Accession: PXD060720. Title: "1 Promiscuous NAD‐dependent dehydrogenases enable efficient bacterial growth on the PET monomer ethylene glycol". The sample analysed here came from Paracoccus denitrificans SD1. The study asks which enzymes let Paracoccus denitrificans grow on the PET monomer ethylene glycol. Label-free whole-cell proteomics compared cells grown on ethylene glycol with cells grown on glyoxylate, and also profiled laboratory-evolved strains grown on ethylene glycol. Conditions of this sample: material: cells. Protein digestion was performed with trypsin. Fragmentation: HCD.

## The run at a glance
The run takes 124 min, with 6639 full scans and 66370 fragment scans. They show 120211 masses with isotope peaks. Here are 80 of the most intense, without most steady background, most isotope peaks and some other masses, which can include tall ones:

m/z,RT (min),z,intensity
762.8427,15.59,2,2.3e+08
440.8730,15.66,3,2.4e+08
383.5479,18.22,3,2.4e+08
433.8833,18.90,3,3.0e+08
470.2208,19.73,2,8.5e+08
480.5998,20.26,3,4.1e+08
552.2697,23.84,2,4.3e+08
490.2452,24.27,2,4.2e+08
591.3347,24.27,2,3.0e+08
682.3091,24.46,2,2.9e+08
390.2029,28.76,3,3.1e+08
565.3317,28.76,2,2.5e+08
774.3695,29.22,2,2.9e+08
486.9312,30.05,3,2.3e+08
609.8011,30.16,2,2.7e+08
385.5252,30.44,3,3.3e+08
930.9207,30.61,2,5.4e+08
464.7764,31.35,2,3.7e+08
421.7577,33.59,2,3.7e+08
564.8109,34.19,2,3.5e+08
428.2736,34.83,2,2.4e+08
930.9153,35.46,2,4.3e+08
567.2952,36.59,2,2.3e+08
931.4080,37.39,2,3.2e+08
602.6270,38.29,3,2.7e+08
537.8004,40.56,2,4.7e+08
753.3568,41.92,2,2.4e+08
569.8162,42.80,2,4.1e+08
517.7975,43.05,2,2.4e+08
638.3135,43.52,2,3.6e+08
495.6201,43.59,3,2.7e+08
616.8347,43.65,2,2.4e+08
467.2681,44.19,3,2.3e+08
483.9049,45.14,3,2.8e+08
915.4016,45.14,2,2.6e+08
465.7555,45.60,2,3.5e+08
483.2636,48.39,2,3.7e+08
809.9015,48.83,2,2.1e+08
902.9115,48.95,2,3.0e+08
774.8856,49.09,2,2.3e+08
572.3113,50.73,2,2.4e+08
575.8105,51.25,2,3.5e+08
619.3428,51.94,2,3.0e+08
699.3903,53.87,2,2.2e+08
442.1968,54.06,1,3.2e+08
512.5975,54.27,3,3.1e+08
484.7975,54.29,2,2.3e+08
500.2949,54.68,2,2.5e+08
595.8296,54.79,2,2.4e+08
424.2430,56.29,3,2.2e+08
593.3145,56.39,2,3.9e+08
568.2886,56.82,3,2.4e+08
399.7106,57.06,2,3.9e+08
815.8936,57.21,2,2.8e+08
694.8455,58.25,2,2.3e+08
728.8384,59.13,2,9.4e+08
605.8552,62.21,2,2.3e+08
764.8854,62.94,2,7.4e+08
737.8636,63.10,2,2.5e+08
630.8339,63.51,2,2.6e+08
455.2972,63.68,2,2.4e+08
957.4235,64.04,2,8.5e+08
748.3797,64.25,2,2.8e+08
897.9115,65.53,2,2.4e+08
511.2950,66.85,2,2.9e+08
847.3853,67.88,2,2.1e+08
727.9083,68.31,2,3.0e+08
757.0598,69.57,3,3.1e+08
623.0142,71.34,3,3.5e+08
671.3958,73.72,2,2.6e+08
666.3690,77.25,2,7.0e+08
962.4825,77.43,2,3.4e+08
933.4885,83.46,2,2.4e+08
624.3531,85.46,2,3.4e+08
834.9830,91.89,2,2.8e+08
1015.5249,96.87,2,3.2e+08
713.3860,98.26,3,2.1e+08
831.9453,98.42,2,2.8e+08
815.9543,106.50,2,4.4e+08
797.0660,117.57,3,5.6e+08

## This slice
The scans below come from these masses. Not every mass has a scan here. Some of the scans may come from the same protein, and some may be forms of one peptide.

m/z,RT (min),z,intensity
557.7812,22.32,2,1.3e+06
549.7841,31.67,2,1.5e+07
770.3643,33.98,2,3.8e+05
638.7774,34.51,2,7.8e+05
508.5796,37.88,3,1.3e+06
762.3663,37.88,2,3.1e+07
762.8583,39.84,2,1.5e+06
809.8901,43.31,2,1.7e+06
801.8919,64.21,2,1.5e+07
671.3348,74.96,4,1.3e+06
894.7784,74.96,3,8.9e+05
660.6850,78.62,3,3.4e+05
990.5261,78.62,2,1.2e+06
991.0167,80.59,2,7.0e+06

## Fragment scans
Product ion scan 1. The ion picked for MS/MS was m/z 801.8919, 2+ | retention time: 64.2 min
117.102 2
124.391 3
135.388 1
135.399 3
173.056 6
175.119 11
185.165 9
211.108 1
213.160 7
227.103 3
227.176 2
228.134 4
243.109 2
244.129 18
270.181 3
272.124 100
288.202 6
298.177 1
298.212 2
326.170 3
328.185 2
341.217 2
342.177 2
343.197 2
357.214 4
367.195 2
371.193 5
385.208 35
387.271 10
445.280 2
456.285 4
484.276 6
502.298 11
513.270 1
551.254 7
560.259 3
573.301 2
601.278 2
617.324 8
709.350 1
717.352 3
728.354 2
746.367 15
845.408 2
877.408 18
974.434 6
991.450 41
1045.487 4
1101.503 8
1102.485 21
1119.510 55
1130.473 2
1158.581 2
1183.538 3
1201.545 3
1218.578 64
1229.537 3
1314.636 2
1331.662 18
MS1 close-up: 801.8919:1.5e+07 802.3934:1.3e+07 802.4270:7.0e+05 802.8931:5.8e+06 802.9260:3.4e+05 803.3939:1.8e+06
Putative peptide: DGVIVQNMEDDVIR
Reliability: 99%
Lower-ranked matches: none found
Protein: NAD(P) transhydrogenase subunit alpha (Pden_4048, A1B9C0)
What each peak is: b2 = 173.056, y1 = 175.119, int. VI-CO = 185.165, int. VI = 213.160, int. VQ = 228.134, int. QN = 243.109, a3 = 244.129, int. GVI = 270.181, b3 = 272.124, y2 = 288.202, int. DVI = 328.185, int. IVQ = 341.217, int. VQN = 342.177, a4 = 357.214, b4-H2O = 367.195, b4 = 385.208, y3 = 387.271, b5 = 484.276, y4 = 502.298, y9-H2O++ = 551.254, y9++ = 560.259, y10-NH3++ = 601.278, y5 = 617.324, b7-NH3 = 709.350, y6-H2O = 728.354, y6 = 746.367, y7 = 877.408, y8 = 991.450, y9-NH3 = 1102.485, y9 = 1119.510, y10-NH3 = 1201.545, y10 = 1218.578, y11-NH3 = 1314.636, y11 = 1331.662
Further peaks fit a co-eluting peptide: LLAFIAEQGSPAETR/2 at m/z 801.93, with b2 = 227.176, b3 = 298.212, b4 = 445.280, y5 = 573.301, y7 = 717.352, y8 = 845.408, y10 = 1045.487, y11 = 1158.581

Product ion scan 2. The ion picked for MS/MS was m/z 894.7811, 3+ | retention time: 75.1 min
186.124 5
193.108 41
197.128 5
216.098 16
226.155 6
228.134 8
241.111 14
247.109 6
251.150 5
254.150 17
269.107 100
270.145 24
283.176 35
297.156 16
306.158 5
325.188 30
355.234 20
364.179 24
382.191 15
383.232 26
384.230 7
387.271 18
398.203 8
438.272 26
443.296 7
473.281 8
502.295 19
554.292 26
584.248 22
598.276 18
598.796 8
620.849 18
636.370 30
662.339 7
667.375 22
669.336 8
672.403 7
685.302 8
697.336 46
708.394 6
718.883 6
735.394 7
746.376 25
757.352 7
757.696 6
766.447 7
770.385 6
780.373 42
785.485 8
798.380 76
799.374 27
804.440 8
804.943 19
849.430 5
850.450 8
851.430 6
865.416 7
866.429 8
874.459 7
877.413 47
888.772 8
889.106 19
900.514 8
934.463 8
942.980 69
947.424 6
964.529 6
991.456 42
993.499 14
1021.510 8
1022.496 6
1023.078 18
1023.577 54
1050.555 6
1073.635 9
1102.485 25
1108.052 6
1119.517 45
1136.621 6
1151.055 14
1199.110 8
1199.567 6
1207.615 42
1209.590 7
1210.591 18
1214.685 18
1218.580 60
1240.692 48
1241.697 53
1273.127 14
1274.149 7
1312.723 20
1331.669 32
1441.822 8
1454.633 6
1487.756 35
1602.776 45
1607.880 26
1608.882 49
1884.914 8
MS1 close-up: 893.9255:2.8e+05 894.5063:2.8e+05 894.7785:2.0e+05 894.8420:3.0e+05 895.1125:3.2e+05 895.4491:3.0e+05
Compared with scan 1, the neutral mass is about 1079.55 Da heavier. Shared peaks include that scan's y3, y4, y6, y7, y8, y9, y10 and y11.
Putative peptide: HMLSDLTPGKDGVIVQNMEDDVIR
Reliability: 99%
Lower-ranked matches: none found
Protein: NAD(P) transhydrogenase subunit alpha (Pden_4048, A1B9C0)
What each peak is: int. GK = 186.124, int. VQ = 228.134, a2 = 241.111, b2 = 269.107, int. PGK = 283.176, b3-H2O = 364.179, b3 = 382.191, y3 = 387.271, int. PGKD = 398.203, y4 = 502.295, int. PGKDGV = 554.292, b5 = 584.248, a6 = 669.336, b6 = 697.336, y6 = 746.376, a7 = 770.385, b7-H2O = 780.373, b7 = 798.380, y7 = 877.413, parent-H2O+++ = 888.772, parent-NH3+++ = 889.106, b9-H2O = 934.463, y17++ = 942.980, y8 = 991.456, y18++ = 993.499, y9-NH3 = 1102.485, y9 = 1119.517, y21++ = 1151.055, y22-NH3++ = 1199.110, y22++ = 1207.615, y10 = 1218.580, y23++ = 1273.127, y11 = 1331.669, y13 = 1487.756, y14 = 1602.776, y17 = 1884.914

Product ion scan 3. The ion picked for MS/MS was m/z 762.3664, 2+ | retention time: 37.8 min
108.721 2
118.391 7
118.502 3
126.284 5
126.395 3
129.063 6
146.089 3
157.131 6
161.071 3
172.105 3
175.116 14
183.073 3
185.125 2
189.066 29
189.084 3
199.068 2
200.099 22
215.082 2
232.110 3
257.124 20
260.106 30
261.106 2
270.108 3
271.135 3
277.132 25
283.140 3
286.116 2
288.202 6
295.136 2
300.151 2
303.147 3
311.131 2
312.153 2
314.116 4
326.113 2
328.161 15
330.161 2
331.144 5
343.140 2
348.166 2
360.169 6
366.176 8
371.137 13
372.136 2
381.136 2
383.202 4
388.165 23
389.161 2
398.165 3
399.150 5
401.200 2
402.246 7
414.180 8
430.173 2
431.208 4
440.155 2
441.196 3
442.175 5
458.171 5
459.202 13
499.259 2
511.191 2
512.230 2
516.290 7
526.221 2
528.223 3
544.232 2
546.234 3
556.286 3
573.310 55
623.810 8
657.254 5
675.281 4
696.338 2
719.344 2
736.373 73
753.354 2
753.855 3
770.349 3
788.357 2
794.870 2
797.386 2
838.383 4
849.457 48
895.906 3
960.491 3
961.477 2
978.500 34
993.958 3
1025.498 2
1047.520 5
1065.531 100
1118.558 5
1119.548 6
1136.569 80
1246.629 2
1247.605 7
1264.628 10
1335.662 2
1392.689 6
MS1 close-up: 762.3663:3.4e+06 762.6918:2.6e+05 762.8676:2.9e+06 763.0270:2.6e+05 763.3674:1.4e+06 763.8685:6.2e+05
Putative peptide: MGAQASELYGNNIR
Reliability: 99%
Lower-ranked matches: none found
Protein: NAD(P) transhydrogenase subunit alpha (Pden_4048, A1B9C0)
What each peak is: a3 = 232.110, int. GAQ = 257.124, b3 = 260.106, int. GNN = 286.116, y2 = 288.202, int. GAQA = 328.161, a4 = 360.169, b4-NH3 = 371.137, b4 = 388.165, int. ASEL = 401.200, y3 = 402.246, a5 = 431.208, b5-H2O = 441.196, b5-NH3 = 442.175, b5 = 459.202, y4-NH3 = 499.259, y4 = 516.290, b6-H2O = 528.223, b6 = 546.234, y5-NH3 = 556.286, y5 = 573.310, y11-H2O++ = 623.810, b7 = 675.281, y6-NH3 = 719.344, y6 = 736.373, parent-H2O++ = 753.354, parent-NH3++ = 753.855, b8-H2O = 770.349, b8 = 788.357, y7 = 849.457, y8-H2O = 960.491, y8-NH3 = 961.477, y8 = 978.500, y9-H2O = 1047.520, y9 = 1065.531, y10-H2O = 1118.558, y10-NH3 = 1119.548, y10 = 1136.569, y11-NH3 = 1247.605, y11 = 1264.628, y12 = 1335.662, y13 = 1392.689

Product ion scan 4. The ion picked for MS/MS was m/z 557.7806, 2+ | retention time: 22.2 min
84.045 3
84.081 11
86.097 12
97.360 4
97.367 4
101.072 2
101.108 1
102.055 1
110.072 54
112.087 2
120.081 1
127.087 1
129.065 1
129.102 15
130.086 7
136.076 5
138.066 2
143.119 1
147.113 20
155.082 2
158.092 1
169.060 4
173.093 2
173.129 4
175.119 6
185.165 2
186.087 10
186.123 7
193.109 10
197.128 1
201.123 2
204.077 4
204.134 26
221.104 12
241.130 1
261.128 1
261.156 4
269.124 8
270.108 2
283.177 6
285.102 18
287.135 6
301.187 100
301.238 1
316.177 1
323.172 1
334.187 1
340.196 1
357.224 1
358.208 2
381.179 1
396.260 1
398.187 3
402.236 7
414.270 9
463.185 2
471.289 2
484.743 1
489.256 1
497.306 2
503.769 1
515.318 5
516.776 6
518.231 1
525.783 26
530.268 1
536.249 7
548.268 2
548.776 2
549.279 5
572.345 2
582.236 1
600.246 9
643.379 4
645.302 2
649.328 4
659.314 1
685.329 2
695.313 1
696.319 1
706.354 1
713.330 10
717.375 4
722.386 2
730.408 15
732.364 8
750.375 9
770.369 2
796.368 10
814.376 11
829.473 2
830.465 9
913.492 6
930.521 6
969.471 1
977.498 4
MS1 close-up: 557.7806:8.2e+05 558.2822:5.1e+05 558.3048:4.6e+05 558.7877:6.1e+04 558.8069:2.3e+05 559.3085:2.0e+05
Putative peptide: HM[+15.9949]LSDLTPGK
Reliability: 99%
Lower-ranked matches: none found
Protein: NAD(P) transhydrogenase subunit alpha (Pden_4048, A1B9C0)
What each peak is: K-NH3 immonium = 84.081, L/I immonium = 86.097, K immonium = 101.108, H immonium = 110.072, int. PG-CO = 127.087, y1-H2O = 129.102, y1-NH3 = 130.086, y1 = 147.113, int. PG = 155.082, int. LS-CO = 173.129, y2-H2O = 186.123, int. LS = 201.123, y2 = 204.134, b2-CH4SO = 221.104, int. M[+15.9949]L = 261.128, y3-H2O = 283.177, b2 = 285.102, y3 = 301.187, b3-CH4SO = 334.187, b3 = 398.187, y4 = 402.236, int. M[+15.9949]LSD = 463.185, y9++ = 489.256, y5-H2O = 497.306, y5 = 515.318, parent-CH4SO++ = 525.783, b5-CH4SO = 536.249, parent-H2O++ = 548.776, b5-H2O = 582.236, b5 = 600.246, b6-CH4SO = 649.328, b6-H2O = 695.313, b6 = 713.330, y7 = 717.375, b7-CH4SO = 750.375, b7-H2O = 796.368, b7 = 814.376, y8 = 830.465, y9 = 977.498
Further peaks fit a co-eluting peptide: GQTVSAGTPLGK/2 at m/z 558.31, with b2 = 186.087, b3 = 287.135, y4 = 414.270, y6 = 572.345, y7 = 643.379, y8 = 730.408, y9 = 829.473, y10 = 930.521

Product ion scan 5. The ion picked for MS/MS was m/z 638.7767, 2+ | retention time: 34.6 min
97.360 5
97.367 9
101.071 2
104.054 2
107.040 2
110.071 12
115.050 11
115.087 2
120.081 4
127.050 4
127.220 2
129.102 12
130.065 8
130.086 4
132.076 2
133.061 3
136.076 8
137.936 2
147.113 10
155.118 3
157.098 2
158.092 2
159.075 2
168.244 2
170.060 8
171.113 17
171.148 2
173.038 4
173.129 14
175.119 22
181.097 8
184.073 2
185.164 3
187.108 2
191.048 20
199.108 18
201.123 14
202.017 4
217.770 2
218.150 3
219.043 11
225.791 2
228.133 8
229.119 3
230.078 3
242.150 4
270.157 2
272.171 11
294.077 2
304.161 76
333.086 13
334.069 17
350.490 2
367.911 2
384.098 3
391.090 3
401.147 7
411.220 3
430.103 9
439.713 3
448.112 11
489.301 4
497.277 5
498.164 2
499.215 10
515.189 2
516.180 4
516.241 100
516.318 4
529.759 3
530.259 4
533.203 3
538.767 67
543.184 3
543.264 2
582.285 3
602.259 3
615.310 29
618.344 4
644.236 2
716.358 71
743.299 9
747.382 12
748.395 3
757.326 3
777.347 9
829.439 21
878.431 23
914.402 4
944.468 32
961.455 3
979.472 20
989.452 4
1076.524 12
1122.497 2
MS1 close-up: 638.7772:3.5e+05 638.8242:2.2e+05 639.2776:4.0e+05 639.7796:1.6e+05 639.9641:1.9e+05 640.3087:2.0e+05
Putative peptide: GGN[+0.9840]CDLTVPDER
Reliability: 90%
Lower-ranked matches: none found
Protein: NAD(P) transhydrogenase subunit alpha (Pden_4048, A1B9C0)
What each peak is: b2 = 115.050, y1-NH3 = 158.092, int. TV-CO = 173.129, y1 = 175.119, int. N[+0.9840]C-CO = 191.048, int. TV = 201.123, int. N[+0.9840]C = 219.043, int. DL = 229.119, b3 = 230.078, y2 = 304.161, b4 = 333.086, int. N[+0.9840]CD = 334.069, int. GN[+0.9840]CD = 391.090, b5-H2O = 430.103, b5 = 448.112, y4-NH3 = 499.215, y4 = 516.241, b6-H2O = 543.184, y5 = 615.310, b7-H2O = 644.236, y6 = 716.358, b8-H2O = 743.299, y7 = 829.439, y8 = 944.468

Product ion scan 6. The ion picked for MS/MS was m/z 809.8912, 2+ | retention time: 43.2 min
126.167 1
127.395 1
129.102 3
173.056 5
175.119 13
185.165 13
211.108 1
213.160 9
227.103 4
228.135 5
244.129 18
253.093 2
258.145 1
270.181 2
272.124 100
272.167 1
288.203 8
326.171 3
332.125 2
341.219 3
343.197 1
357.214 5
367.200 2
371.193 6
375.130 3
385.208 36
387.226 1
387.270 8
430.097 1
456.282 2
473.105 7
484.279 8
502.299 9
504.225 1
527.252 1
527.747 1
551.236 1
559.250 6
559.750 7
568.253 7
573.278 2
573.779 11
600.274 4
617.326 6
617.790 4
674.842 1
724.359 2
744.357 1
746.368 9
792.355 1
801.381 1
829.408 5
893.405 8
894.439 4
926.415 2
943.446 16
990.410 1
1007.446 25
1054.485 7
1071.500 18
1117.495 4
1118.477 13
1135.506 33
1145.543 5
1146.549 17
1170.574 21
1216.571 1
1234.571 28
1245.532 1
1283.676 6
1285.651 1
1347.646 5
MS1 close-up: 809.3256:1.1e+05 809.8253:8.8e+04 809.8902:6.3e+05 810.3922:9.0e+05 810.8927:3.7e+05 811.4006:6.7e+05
Against scan 1, this peptide measures about 16.00 Da heavier. The peaks in common include scan 1's b4, b5, y1, y2, y3, y4, y5 and y6. Moved by the same mass, divided by the ion's charge: scan 1's y7 to 893.405, y8 to 1007.446, y9 to 1135.506, y9++ to 568.253, y10 to 1234.571.
Putative peptide: DGVIVQNM[+15.9949]EDDVIR
Reliability: 99%
Lower-ranked matches: none found
Protein: NAD(P) transhydrogenase subunit alpha (Pden_4048, A1B9C0)
What each peak is: b2 = 173.056, y1 = 175.119, int. VI-CO = 185.165, int. VI = 213.160, int. VQ = 228.135, a3 = 244.129, int. GVI = 270.181, b3 = 272.124, y2 = 288.203, int. IVQ = 341.219, a4 = 357.214, b4-H2O = 367.200, b4 = 385.208, y3 = 387.270, a5 = 456.282, b5 = 484.279, y4 = 502.299, y8++ = 504.225, y9-H2O++ = 559.250, y9-H2O++ isotope = 559.750, y9++ = 568.253, y5 = 617.326, y10++ = 617.790, y6 = 746.368, parent-NH3++ = 801.381, y7-CH4SO = 829.408, y7 = 893.405, y8-CH4SO = 943.446, y8 = 1007.446, y9-CH4SO = 1071.500, y9-NH3 = 1118.477, y9 = 1135.506, y10-CH4SO = 1170.574, y10-H2O = 1216.571, y10 = 1234.571, y11 = 1347.646

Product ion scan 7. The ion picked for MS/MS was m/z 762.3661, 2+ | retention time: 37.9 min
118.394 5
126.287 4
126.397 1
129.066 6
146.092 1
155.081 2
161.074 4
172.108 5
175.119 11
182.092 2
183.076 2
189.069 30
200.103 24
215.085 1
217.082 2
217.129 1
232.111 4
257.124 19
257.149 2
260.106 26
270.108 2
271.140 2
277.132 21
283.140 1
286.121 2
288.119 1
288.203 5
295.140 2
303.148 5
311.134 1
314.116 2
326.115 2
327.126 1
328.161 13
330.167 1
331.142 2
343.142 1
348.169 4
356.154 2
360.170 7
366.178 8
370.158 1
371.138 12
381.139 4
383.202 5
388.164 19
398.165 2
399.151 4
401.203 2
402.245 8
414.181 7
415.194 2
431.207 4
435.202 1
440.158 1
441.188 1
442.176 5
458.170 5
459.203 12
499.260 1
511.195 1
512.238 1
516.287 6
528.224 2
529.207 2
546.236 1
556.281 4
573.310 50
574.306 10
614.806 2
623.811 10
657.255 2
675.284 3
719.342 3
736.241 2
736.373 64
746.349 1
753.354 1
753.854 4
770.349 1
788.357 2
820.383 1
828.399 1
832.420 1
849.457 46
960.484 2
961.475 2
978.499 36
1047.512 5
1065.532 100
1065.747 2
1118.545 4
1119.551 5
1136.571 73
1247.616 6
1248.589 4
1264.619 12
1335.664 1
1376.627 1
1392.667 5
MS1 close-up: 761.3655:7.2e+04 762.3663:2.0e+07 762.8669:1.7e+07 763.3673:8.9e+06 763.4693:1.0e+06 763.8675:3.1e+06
Same precursor as scan 3 and at about the same time. The peaks in common include scan 3's y5, y6, y7, y8, y9, y10, y11 and y12.
Putative peptide: MGAQASELYGNNIR
Reliability: 99%
Lower-ranked matches: none found
Protein: NAD(P) transhydrogenase subunit alpha (Pden_4048, A1B9C0)
What each peak is: int. GA = 129.066, a2 = 161.074, int. AQ-CO = 172.108, y1 = 175.119, b2 = 189.069, int. AQ = 200.103, int. SE = 217.082, a3 = 232.111, int. GAQ = 257.124, b3 = 260.106, int. ASE-H2O = 270.108, int. AQA = 271.140, int. ASE = 288.119, y2 = 288.203, int. GAQA = 328.161, int. SEL = 330.167, a4 = 360.170, b4-H2O = 370.158, b4-NH3 = 371.138, b4 = 388.164, int. ASEL = 401.203, y3 = 402.245, a5 = 431.207, b5-H2O = 441.188, b5-NH3 = 442.176, b5 = 459.203, y4-NH3 = 499.260, y4 = 516.287, b6-H2O = 528.224, b6-NH3 = 529.207, b6 = 546.236, y5-NH3 = 556.281, y5 = 573.310, y11-H2O++ = 623.811, y6-NH3 = 719.342, y6 = 736.373, parent-H2O++ = 753.354, parent-NH3++ = 753.854, b8-H2O = 770.349, b8 = 788.357, y7 = 849.457, y8-H2O = 960.484, y8-NH3 = 961.475, y8 = 978.499, y9-H2O = 1047.512, y9 = 1065.532, y10-NH3 = 1119.551, y10 = 1136.571, y11 = 1264.619, y12 = 1335.664

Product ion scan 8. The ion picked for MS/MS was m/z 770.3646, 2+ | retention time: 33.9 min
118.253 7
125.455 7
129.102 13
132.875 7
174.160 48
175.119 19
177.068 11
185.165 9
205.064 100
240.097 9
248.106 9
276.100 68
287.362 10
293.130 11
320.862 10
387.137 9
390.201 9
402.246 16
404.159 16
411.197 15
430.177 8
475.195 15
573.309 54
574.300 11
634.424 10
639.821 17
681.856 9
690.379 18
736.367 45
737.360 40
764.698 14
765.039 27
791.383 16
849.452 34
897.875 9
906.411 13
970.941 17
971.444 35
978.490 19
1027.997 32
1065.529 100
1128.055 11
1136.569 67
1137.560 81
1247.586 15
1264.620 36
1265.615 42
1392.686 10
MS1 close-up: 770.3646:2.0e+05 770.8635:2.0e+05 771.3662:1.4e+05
Against scan 3, the neutral mass is about 16.00 Da heavier. Shared peaks include scan 3's y5, y6, y7, y8, y9, y10, y11 and y13. Shifted by that mass: that scan's b3 to 276.100, b4 to 404.159, b5 to 475.195.
Putative peptide: M[+15.9949]GAQASELYGNNIR
Reliability: 99%
Lower-ranked matches: none found
Protein: NAD(P) transhydrogenase subunit alpha (Pden_4048, A1B9C0)
What each peak is: y1 = 175.119, a2 = 177.068, b2 = 205.064, a3 = 248.106, b3 = 276.100, b4-NH3 = 387.137, y3 = 402.246, b4 = 404.159, b5-CH4SO = 411.197, b5 = 475.195, y5 = 573.309, y6 = 736.367, y7 = 849.452, y8 = 978.490, y9 = 1065.529, y10 = 1136.569, y11-NH3 = 1247.586, y11 = 1264.620, y11 isotope = 1265.615, y13 = 1392.686

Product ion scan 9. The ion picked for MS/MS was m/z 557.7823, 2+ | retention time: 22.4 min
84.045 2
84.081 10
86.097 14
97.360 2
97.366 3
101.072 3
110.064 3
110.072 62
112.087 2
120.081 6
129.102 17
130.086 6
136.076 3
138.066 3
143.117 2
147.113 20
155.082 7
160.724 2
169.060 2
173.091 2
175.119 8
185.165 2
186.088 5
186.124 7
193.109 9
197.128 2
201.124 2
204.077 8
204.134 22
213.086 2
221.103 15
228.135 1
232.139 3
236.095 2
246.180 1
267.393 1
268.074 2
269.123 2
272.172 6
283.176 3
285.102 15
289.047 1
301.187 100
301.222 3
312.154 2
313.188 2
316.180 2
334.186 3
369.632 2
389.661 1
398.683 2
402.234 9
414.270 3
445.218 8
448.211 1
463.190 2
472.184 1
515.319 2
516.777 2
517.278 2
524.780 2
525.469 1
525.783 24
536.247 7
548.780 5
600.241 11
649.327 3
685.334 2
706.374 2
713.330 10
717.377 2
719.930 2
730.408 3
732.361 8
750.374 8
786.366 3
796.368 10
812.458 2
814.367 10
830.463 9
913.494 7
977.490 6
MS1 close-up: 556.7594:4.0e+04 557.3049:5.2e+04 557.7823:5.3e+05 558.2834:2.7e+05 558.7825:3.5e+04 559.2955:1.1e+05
The same precursor as scan 4 and at about the same time. Shared peaks include that scan's y1, y2, y3, y4, y5, y7, y8 and y9.
Putative peptide: HM[+15.9949]LSDLTPGK
Reliability: 99%
Lower-ranked matches: none found
Protein: NAD(P) transhydrogenase subunit alpha (Pden_4048, A1B9C0)
What each peak is: K-NH3 immonium = 84.081, L/I immonium = 86.097, H immonium = 110.072, y1-H2O = 129.102, y1-NH3 = 130.086, y1 = 147.113, int. PG = 155.082, y2-H2O = 186.124, int. LS = 201.124, y2 = 204.134, b2-CH4SO = 221.103, y3-H2O = 283.176, b2 = 285.102, y3 = 301.187, b3-CH4SO = 334.186, b7-H2O++ = 398.683, y4 = 402.234, y5 = 515.319, parent-CH4SO++ = 525.783, b5-CH4SO = 536.247, parent-H2O++ = 548.780, b5 = 600.241, b6-CH4SO = 649.327, a6 = 685.334, b6 = 713.330, y7 = 717.377, b7-CH4SO = 750.374, b7-H2O = 796.368, y8-H2O = 812.458, b7 = 814.367, y8 = 830.463, y9-CH4SO = 913.494, y9 = 977.490

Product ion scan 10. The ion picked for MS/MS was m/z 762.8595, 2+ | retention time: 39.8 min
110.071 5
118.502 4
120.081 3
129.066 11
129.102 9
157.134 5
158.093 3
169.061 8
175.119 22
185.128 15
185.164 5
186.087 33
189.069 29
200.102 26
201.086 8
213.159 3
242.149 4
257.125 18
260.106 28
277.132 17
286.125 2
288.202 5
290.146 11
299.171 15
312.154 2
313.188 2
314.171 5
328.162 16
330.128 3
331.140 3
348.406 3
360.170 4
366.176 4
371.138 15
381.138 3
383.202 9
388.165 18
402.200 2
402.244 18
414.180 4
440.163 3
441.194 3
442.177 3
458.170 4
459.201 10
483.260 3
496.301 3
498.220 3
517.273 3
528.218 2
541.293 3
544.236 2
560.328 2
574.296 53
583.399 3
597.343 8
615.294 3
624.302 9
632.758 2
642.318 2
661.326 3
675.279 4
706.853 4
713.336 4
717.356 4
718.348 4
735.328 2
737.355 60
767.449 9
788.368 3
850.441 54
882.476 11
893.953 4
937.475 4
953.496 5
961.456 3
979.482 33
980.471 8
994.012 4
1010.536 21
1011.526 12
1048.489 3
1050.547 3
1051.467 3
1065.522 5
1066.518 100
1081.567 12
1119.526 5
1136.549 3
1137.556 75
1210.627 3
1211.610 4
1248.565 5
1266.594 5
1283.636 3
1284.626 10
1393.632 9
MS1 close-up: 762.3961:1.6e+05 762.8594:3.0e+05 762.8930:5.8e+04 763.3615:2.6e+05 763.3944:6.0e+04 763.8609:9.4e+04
Against scan 3, the neutral mass is about 0.99 Da heavier. Recurring here: scan 3's b3, b4, b5, b7, b8, y2 and y3. Moved by the same mass: scan 3's y4 to 517.273, y5 to 574.296, y6 to 737.355, y7 to 850.441, y8 to 979.482.
Putative peptide: MGAQASELYGN[+0.9840]NIR
Reliability: 95%
Lower-ranked matches: none found
Protein: NAD(P) transhydrogenase subunit alpha (Pden_4048, A1B9C0)
What each peak is: int. GA = 129.066, y1-NH3 = 158.093, y1 = 175.119, b2 = 189.069, int. AQ = 200.102, int. GAQ = 257.125, b3 = 260.106, y2 = 288.202, int. GAQA = 328.162, a4 = 360.170, b4-NH3 = 371.138, b4 = 388.165, y3 = 402.244, b5-H2O = 441.194, b5-NH3 = 442.177, b5 = 459.201, y4 = 517.273, b6-H2O = 528.218, y5 = 574.296, y11-H2O++ = 624.302, b7 = 675.279, y6 = 737.355, b8 = 788.368, y7 = 850.441, y8 = 979.482, y9 = 1066.518, y10 = 1137.556

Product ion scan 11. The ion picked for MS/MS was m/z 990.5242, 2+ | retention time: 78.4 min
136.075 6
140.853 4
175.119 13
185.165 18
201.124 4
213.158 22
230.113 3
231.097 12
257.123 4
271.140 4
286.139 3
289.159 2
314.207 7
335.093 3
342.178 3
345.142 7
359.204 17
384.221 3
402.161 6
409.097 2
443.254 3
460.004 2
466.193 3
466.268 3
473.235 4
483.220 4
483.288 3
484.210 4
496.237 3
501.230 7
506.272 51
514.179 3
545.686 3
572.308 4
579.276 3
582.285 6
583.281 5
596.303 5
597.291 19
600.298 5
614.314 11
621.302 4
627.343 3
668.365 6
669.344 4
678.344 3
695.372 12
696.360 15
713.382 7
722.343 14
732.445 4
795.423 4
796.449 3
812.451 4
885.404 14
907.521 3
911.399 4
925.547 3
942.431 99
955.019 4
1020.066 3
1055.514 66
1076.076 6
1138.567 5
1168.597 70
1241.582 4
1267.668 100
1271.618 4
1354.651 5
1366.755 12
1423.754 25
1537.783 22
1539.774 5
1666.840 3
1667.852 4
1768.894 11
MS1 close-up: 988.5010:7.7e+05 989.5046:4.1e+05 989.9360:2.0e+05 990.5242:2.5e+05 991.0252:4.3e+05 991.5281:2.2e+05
Putative peptide: IVTENGVVIIGYTDFPSR
Reliability: 99%
Lower-ranked matches: none found
Protein: NAD(P) transhydrogenase subunit alpha (Pden_4048, A1B9C0)
What each peak is: Y immonium = 136.075, y1 = 175.119, a2 = 185.165, int. VT = 201.124, b2 = 213.158, int. TE = 231.097, int. NGV = 271.140, b3 = 314.207, y3-NH3 = 342.178, int. TEN = 345.142, y3 = 359.204, int. TENG = 402.161, b4 = 443.254, y4 = 506.272, b6-H2O = 596.303, b6-NH3 = 597.291, b6 = 614.314, y5 = 621.302, b7-H2O = 695.372, b7-NH3 = 696.360, b7 = 713.382, y6 = 722.343, b8-NH3 = 795.423, b8 = 812.451, y7 = 885.404, b9-H2O = 907.521, y8 = 942.431, y9 = 1055.514, y10 = 1168.597, y11 = 1267.668, y13 = 1423.754, y15 = 1666.840, y15 isotope = 1667.852

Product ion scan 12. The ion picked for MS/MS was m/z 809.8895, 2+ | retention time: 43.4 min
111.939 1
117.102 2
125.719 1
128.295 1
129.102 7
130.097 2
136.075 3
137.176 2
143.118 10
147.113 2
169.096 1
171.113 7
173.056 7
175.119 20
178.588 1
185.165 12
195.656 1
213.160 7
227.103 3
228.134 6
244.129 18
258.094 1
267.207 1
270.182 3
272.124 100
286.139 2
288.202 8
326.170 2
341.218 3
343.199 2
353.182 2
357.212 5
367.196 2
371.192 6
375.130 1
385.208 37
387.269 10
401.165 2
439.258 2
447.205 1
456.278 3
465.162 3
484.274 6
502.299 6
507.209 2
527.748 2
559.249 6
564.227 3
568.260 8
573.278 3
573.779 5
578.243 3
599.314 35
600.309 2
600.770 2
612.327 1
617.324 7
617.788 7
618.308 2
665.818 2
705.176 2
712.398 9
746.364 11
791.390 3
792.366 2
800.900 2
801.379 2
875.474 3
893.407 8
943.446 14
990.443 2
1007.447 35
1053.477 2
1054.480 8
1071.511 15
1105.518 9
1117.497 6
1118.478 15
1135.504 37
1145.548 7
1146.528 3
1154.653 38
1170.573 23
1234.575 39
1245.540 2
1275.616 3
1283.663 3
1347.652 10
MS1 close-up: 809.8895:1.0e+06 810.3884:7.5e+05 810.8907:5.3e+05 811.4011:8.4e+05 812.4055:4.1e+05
The same precursor as scan 6 and at about the same time. The peaks in common include scan 6's y6, y7, y8, y9, y9++, y10, y10++ and y11.
Putative peptide: DGVIVQNM[+15.9949]EDDVIR
Reliability: 99%
Lower-ranked matches: none found
Protein: NAD(P) transhydrogenase subunit alpha (Pden_4048, A1B9C0)
What each peak is: b2 = 173.056, y1 = 175.119, int. VI-CO = 185.165, int. VI = 213.160, int. VQ = 228.134, a3 = 244.129, int. GVI = 270.182, b3 = 272.124, y2 = 288.202, int. IVQ = 341.218, a4 = 357.212, b4-H2O = 367.196, b4 = 385.208, y3 = 387.269, y7++ = 447.205, a5 = 456.278, b5 = 484.274, y4 = 502.299, y9-H2O++ = 559.249, y9++ = 568.260, y5-H2O = 599.314, b6 = 612.327, y5 = 617.324, y10++ = 617.788, y11-NH3++ = 665.818, y6 = 746.364, parent-NH3++ = 801.379, y7 = 893.407, y8-CH4SO = 943.446, y8 = 1007.447, b10-CH4SO = 1053.477, y9-CH4SO = 1071.511, b10 = 1117.497, y9-NH3 = 1118.478, y9 = 1135.504, y10-CH4SO = 1170.573, y10 = 1234.575, y11-CH4SO = 1283.663, y11 = 1347.652

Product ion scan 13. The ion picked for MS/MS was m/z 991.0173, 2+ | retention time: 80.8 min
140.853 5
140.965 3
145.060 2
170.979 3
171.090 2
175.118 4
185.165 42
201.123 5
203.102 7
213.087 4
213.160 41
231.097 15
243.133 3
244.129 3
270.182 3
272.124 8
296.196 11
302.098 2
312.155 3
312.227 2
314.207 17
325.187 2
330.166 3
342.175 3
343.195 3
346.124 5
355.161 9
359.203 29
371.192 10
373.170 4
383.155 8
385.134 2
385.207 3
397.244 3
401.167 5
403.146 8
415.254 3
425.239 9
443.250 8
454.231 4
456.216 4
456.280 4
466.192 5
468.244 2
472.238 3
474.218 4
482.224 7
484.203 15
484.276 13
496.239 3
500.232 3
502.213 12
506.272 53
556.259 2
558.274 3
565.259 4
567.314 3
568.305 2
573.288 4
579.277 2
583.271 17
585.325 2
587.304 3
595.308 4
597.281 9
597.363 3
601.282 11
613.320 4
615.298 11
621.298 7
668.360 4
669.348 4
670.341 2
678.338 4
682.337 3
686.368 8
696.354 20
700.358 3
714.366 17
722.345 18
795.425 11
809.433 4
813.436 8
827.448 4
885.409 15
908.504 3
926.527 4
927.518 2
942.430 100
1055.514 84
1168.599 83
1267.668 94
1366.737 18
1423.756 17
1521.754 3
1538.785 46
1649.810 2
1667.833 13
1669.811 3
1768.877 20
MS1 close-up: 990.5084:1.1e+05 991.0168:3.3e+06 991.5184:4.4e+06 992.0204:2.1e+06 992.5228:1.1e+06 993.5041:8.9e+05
Compared with scan 11, this peptide measures about 0.99 Da heavier. The peaks in common include scan 11's y5, y6, y7, y8, y9, y10, y11 and y13. Moved by the same mass: scan 11's b6 to 615.298, b7 to 714.366, b8 to 813.436, y15 to 1667.833.
Putative peptide: IVTEN[+0.9840]GVVIIGYTDFPSR
Reliability: 99%
Lower-ranked matches: none found
Protein: NAD(P) transhydrogenase subunit alpha (Pden_4048, A1B9C0)
What each peak is: y1 = 175.118, a2 = 185.165, int. VT = 201.123, int. TE-CO = 203.102, int. TE-H2O = 213.087, b2 = 213.160, int. TE = 231.097, int. N[+0.9840]GV = 272.124, b3-H2O = 296.196, int. EN[+0.9840]G = 302.098, int. VTE-H2O = 312.155, int. VVI = 312.227, b3 = 314.207, int. VTE = 330.166, y3-NH3 = 342.175, int. TEN[+0.9840] = 346.124, y3 = 359.203, int. N[+0.9840]GVV = 371.192, int. EN[+0.9840]GV = 401.167, int. TEN[+0.9840]G = 403.146, a4 = 415.254, b4-H2O = 425.239, b4 = 443.250, y4 = 506.272, b5 = 558.274, a6 = 587.304, b6-H2O = 597.281, b6 = 615.298, y5 = 621.298, a7 = 686.368, b7-H2O = 696.354, b7 = 714.366, y6 = 722.345, b8-H2O = 795.425, b8 = 813.436, y7 = 885.409, b9-H2O = 908.504, b9 = 926.527, y8 = 942.430, y9 = 1055.514, y10 = 1168.599, y11 = 1267.668, y12 = 1366.737, y13 = 1423.756, y14-NH3 = 1521.754, y14 = 1538.785, y15-H2O = 1649.810, y15 = 1667.833, y16 = 1768.877

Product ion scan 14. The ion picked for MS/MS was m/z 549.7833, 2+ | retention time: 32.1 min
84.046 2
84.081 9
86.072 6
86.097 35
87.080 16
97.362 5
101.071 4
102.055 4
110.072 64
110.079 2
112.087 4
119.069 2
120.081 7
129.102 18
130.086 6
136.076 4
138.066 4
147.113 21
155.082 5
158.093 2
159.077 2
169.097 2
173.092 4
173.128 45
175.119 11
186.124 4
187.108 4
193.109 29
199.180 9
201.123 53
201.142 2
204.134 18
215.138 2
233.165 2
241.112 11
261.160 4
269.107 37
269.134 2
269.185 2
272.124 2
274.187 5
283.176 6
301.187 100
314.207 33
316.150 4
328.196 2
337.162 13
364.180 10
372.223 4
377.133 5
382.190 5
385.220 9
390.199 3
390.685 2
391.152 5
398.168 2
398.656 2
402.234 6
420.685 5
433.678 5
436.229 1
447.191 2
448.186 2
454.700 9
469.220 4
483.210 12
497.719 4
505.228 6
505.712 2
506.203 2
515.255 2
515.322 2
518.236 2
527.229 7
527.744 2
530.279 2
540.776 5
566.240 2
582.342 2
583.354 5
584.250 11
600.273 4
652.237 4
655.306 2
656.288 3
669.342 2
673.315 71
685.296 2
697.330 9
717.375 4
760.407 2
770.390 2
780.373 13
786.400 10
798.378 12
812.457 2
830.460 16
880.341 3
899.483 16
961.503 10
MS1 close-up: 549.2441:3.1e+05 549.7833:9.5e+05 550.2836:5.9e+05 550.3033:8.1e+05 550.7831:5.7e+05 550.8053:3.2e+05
Compared with scan 4, the neutral mass is about 15.99 Da lighter. Recurring here: that scan's y1, y2, y3, y4, y5, y7 and y8. Moved by the same mass: that scan's b2 to 269.107, b3 to 382.190, b5 to 584.250, b6 to 697.330, b7 to 798.378.
Putative peptide: HMLSDLTPGK
Reliability: 99%
Lower-ranked matches: none found
Protein: NAD(P) transhydrogenase subunit alpha (Pden_4048, A1B9C0)
What each peak is: K-NH3 immonium = 84.081, L/I immonium = 86.097, H immonium = 110.072, y1-H2O = 129.102, y1-NH3 = 130.086, y1 = 147.113, int. PG = 155.082, y2-H2O = 186.124, y2-NH3 = 187.108, y2 = 204.134, int. LT = 215.138, a2 = 241.112, b2 = 269.107, y3-H2O = 283.176, y3 = 301.187, int. LSD = 316.150, b3-H2O = 364.180, b3 = 382.190, b7-H2O++ = 390.685, y4 = 402.234, int. MLSD = 447.191, b4 = 469.220, y5 = 515.322, parent-H2O++ = 540.776, b5-H2O = 566.240, b5 = 584.250, a6 = 669.342, b6 = 697.330, y7 = 717.375, a7 = 770.390, b7-H2O = 780.373, b7 = 798.378, y8-H2O = 812.457, y8 = 830.460, y9 = 961.503
Further peaks fit a co-eluting peptide: TVLIPADNEK/2 at m/z 550.30, with b2 = 201.123, b3 = 314.207, y3 = 390.199, y4 = 505.228, y6 = 673.315, y7 = 786.400, y8 = 899.483

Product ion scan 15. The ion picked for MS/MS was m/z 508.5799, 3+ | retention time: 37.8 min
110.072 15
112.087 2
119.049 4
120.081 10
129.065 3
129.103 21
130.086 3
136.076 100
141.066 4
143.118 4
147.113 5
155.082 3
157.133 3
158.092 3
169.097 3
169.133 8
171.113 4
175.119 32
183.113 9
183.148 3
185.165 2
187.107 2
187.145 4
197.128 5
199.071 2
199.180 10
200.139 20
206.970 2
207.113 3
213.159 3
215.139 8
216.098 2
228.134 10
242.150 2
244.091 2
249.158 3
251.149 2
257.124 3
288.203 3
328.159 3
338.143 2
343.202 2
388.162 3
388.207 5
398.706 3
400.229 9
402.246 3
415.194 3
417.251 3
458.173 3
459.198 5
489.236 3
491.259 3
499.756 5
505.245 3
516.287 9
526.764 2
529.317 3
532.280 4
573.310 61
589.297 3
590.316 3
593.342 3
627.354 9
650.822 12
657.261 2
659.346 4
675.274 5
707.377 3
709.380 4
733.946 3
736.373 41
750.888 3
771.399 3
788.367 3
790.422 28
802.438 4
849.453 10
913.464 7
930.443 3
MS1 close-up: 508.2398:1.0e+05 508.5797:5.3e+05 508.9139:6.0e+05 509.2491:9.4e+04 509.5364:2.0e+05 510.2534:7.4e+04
Same neutral mass as scan 7, at another charge and at about the same time. Shared peaks include that scan's b8, y1, y2, y3, y4, y5, y6 and y7.
Putative peptide: MGAQASELYGNNIR
Reliability: 99%
Lower-ranked matches: none found
Protein: NAD(P) transhydrogenase subunit alpha (Pden_4048, A1B9C0)
What each peak is: R-NH3 immonium = 112.087, int. GA = 129.065, Y immonium = 136.076, y1-NH3 = 158.092, y1 = 175.119, int. NI-CO = 200.139, int. NI = 228.134, int. GAQ = 257.124, y2 = 288.203, int. GAQA = 328.159, b4 = 388.162, y3 = 402.246, b5 = 459.198, y4 = 516.287, y5 = 573.310, b7-H2O = 657.261, b7 = 675.274, y6 = 736.373, b8 = 788.367, y7 = 849.453

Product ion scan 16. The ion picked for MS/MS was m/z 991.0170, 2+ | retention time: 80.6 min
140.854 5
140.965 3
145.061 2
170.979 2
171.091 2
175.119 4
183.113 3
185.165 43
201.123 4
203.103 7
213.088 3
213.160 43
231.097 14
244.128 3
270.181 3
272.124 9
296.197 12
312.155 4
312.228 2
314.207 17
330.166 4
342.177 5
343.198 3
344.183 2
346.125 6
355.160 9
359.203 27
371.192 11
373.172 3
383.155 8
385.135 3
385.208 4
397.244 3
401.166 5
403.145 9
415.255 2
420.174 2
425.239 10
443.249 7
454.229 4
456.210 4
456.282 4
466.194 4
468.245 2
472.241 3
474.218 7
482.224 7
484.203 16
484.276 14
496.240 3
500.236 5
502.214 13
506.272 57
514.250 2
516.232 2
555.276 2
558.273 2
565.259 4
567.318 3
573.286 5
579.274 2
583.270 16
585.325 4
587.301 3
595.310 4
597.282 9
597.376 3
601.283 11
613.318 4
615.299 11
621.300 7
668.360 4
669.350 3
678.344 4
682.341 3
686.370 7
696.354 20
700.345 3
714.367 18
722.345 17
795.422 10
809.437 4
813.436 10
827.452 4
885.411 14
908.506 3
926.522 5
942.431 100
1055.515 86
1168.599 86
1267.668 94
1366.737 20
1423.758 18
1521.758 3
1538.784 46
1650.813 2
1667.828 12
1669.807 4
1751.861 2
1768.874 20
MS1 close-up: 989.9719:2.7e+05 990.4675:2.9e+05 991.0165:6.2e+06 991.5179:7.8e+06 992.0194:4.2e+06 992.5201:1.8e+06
The same precursor as scan 13 and at about the same time. Shared peaks include scan 13's y9, y10, y11, y12, y13, y14, y15 and y16.
Putative peptide: IVTEN[+0.9840]GVVIIGYTDFPSR
Reliability: 99%
Lower-ranked matches: none found
Protein: NAD(P) transhydrogenase subunit alpha (Pden_4048, A1B9C0)
What each peak is: y1 = 175.119, int. VT-H2O = 183.113, a2 = 185.165, int. VT = 201.123, int. TE-CO = 203.103, int. TE-H2O = 213.088, b2 = 213.160, int. TE = 231.097, int. N[+0.9840]GV = 272.124, b3-H2O = 296.197, int. VTE-H2O = 312.155, int. VVI = 312.228, b3 = 314.207, int. VTE = 330.166, y3-NH3 = 342.177, int. TEN[+0.9840] = 346.125, y3 = 359.203, int. N[+0.9840]GVV = 371.192, int. EN[+0.9840]GV = 401.166, int. TEN[+0.9840]G = 403.145, a4 = 415.255, b4-H2O = 425.239, b4 = 443.249, y4 = 506.272, b5 = 558.273, a6 = 587.301, b6-H2O = 597.282, b6 = 615.299, y5 = 621.300, a7 = 686.370, b7-H2O = 696.354, b7 = 714.367, y6 = 722.345, b8-H2O = 795.422, b8 = 813.436, y7 = 885.411, b9-H2O = 908.506, b9 = 926.522, y8 = 942.431, y9 = 1055.515, y10 = 1168.599, y11 = 1267.668, y12 = 1366.737, y13 = 1423.758, y14-NH3 = 1521.758, y14 = 1538.784, y15-NH3 = 1650.813, y15 = 1667.828, y16-NH3 = 1751.861, y16 = 1768.874

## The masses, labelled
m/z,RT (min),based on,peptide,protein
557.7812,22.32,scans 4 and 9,HM[+15.9949]LSDLTPGK,NAD(P) transhydrogenase subunit alpha (A1B9C0)
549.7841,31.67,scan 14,HMLSDLTPGK,NAD(P) transhydrogenase subunit alpha (A1B9C0)
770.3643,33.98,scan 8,M[+15.9949]GAQASELYGNNIR,NAD(P) transhydrogenase subunit alpha (A1B9C0)
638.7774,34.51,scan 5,GGN[+0.9840]CDLTVPDER,NAD(P) transhydrogenase subunit alpha (A1B9C0)
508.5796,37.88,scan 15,MGAQASELYGNNIR,NAD(P) transhydrogenase subunit alpha (A1B9C0)
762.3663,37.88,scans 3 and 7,MGAQASELYGNNIR,NAD(P) transhydrogenase subunit alpha (A1B9C0)
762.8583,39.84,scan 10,MGAQASELYGN[+0.9840]NIR,NAD(P) transhydrogenase subunit alpha (A1B9C0)
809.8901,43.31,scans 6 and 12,DGVIVQNM[+15.9949]EDDVIR,NAD(P) transhydrogenase subunit alpha (A1B9C0)
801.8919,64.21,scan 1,DGVIVQNMEDDVIR,NAD(P) transhydrogenase subunit alpha (A1B9C0)
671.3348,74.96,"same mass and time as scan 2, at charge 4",HMLSDLTPGKDGVIVQNMEDDVIR,NAD(P) transhydrogenase subunit alpha (A1B9C0)
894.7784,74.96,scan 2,HMLSDLTPGKDGVIVQNMEDDVIR,NAD(P) transhydrogenase subunit alpha (A1B9C0)
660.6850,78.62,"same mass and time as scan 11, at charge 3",IVTENGVVIIGYTDFPSR,NAD(P) transhydrogenase subunit alpha (A1B9C0)
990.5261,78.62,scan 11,IVTENGVVIIGYTDFPSR,NAD(P) transhydrogenase subunit alpha (A1B9C0)
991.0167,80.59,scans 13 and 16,IVTEN[+0.9840]GVVIIGYTDFPSR,NAD(P) transhydrogenase subunit alpha (A1B9C0)

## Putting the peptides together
- Scans 1, 2, 3, 4, 5, 6, 7, 8, 9, 10, 11, 12, 13, 14, 15 and 16: 6 peptides of NAD(P) transhydrogenase subunit alpha (Pden_4048, A1B9C0). These scans cover residues 294-361 of its 524 residues.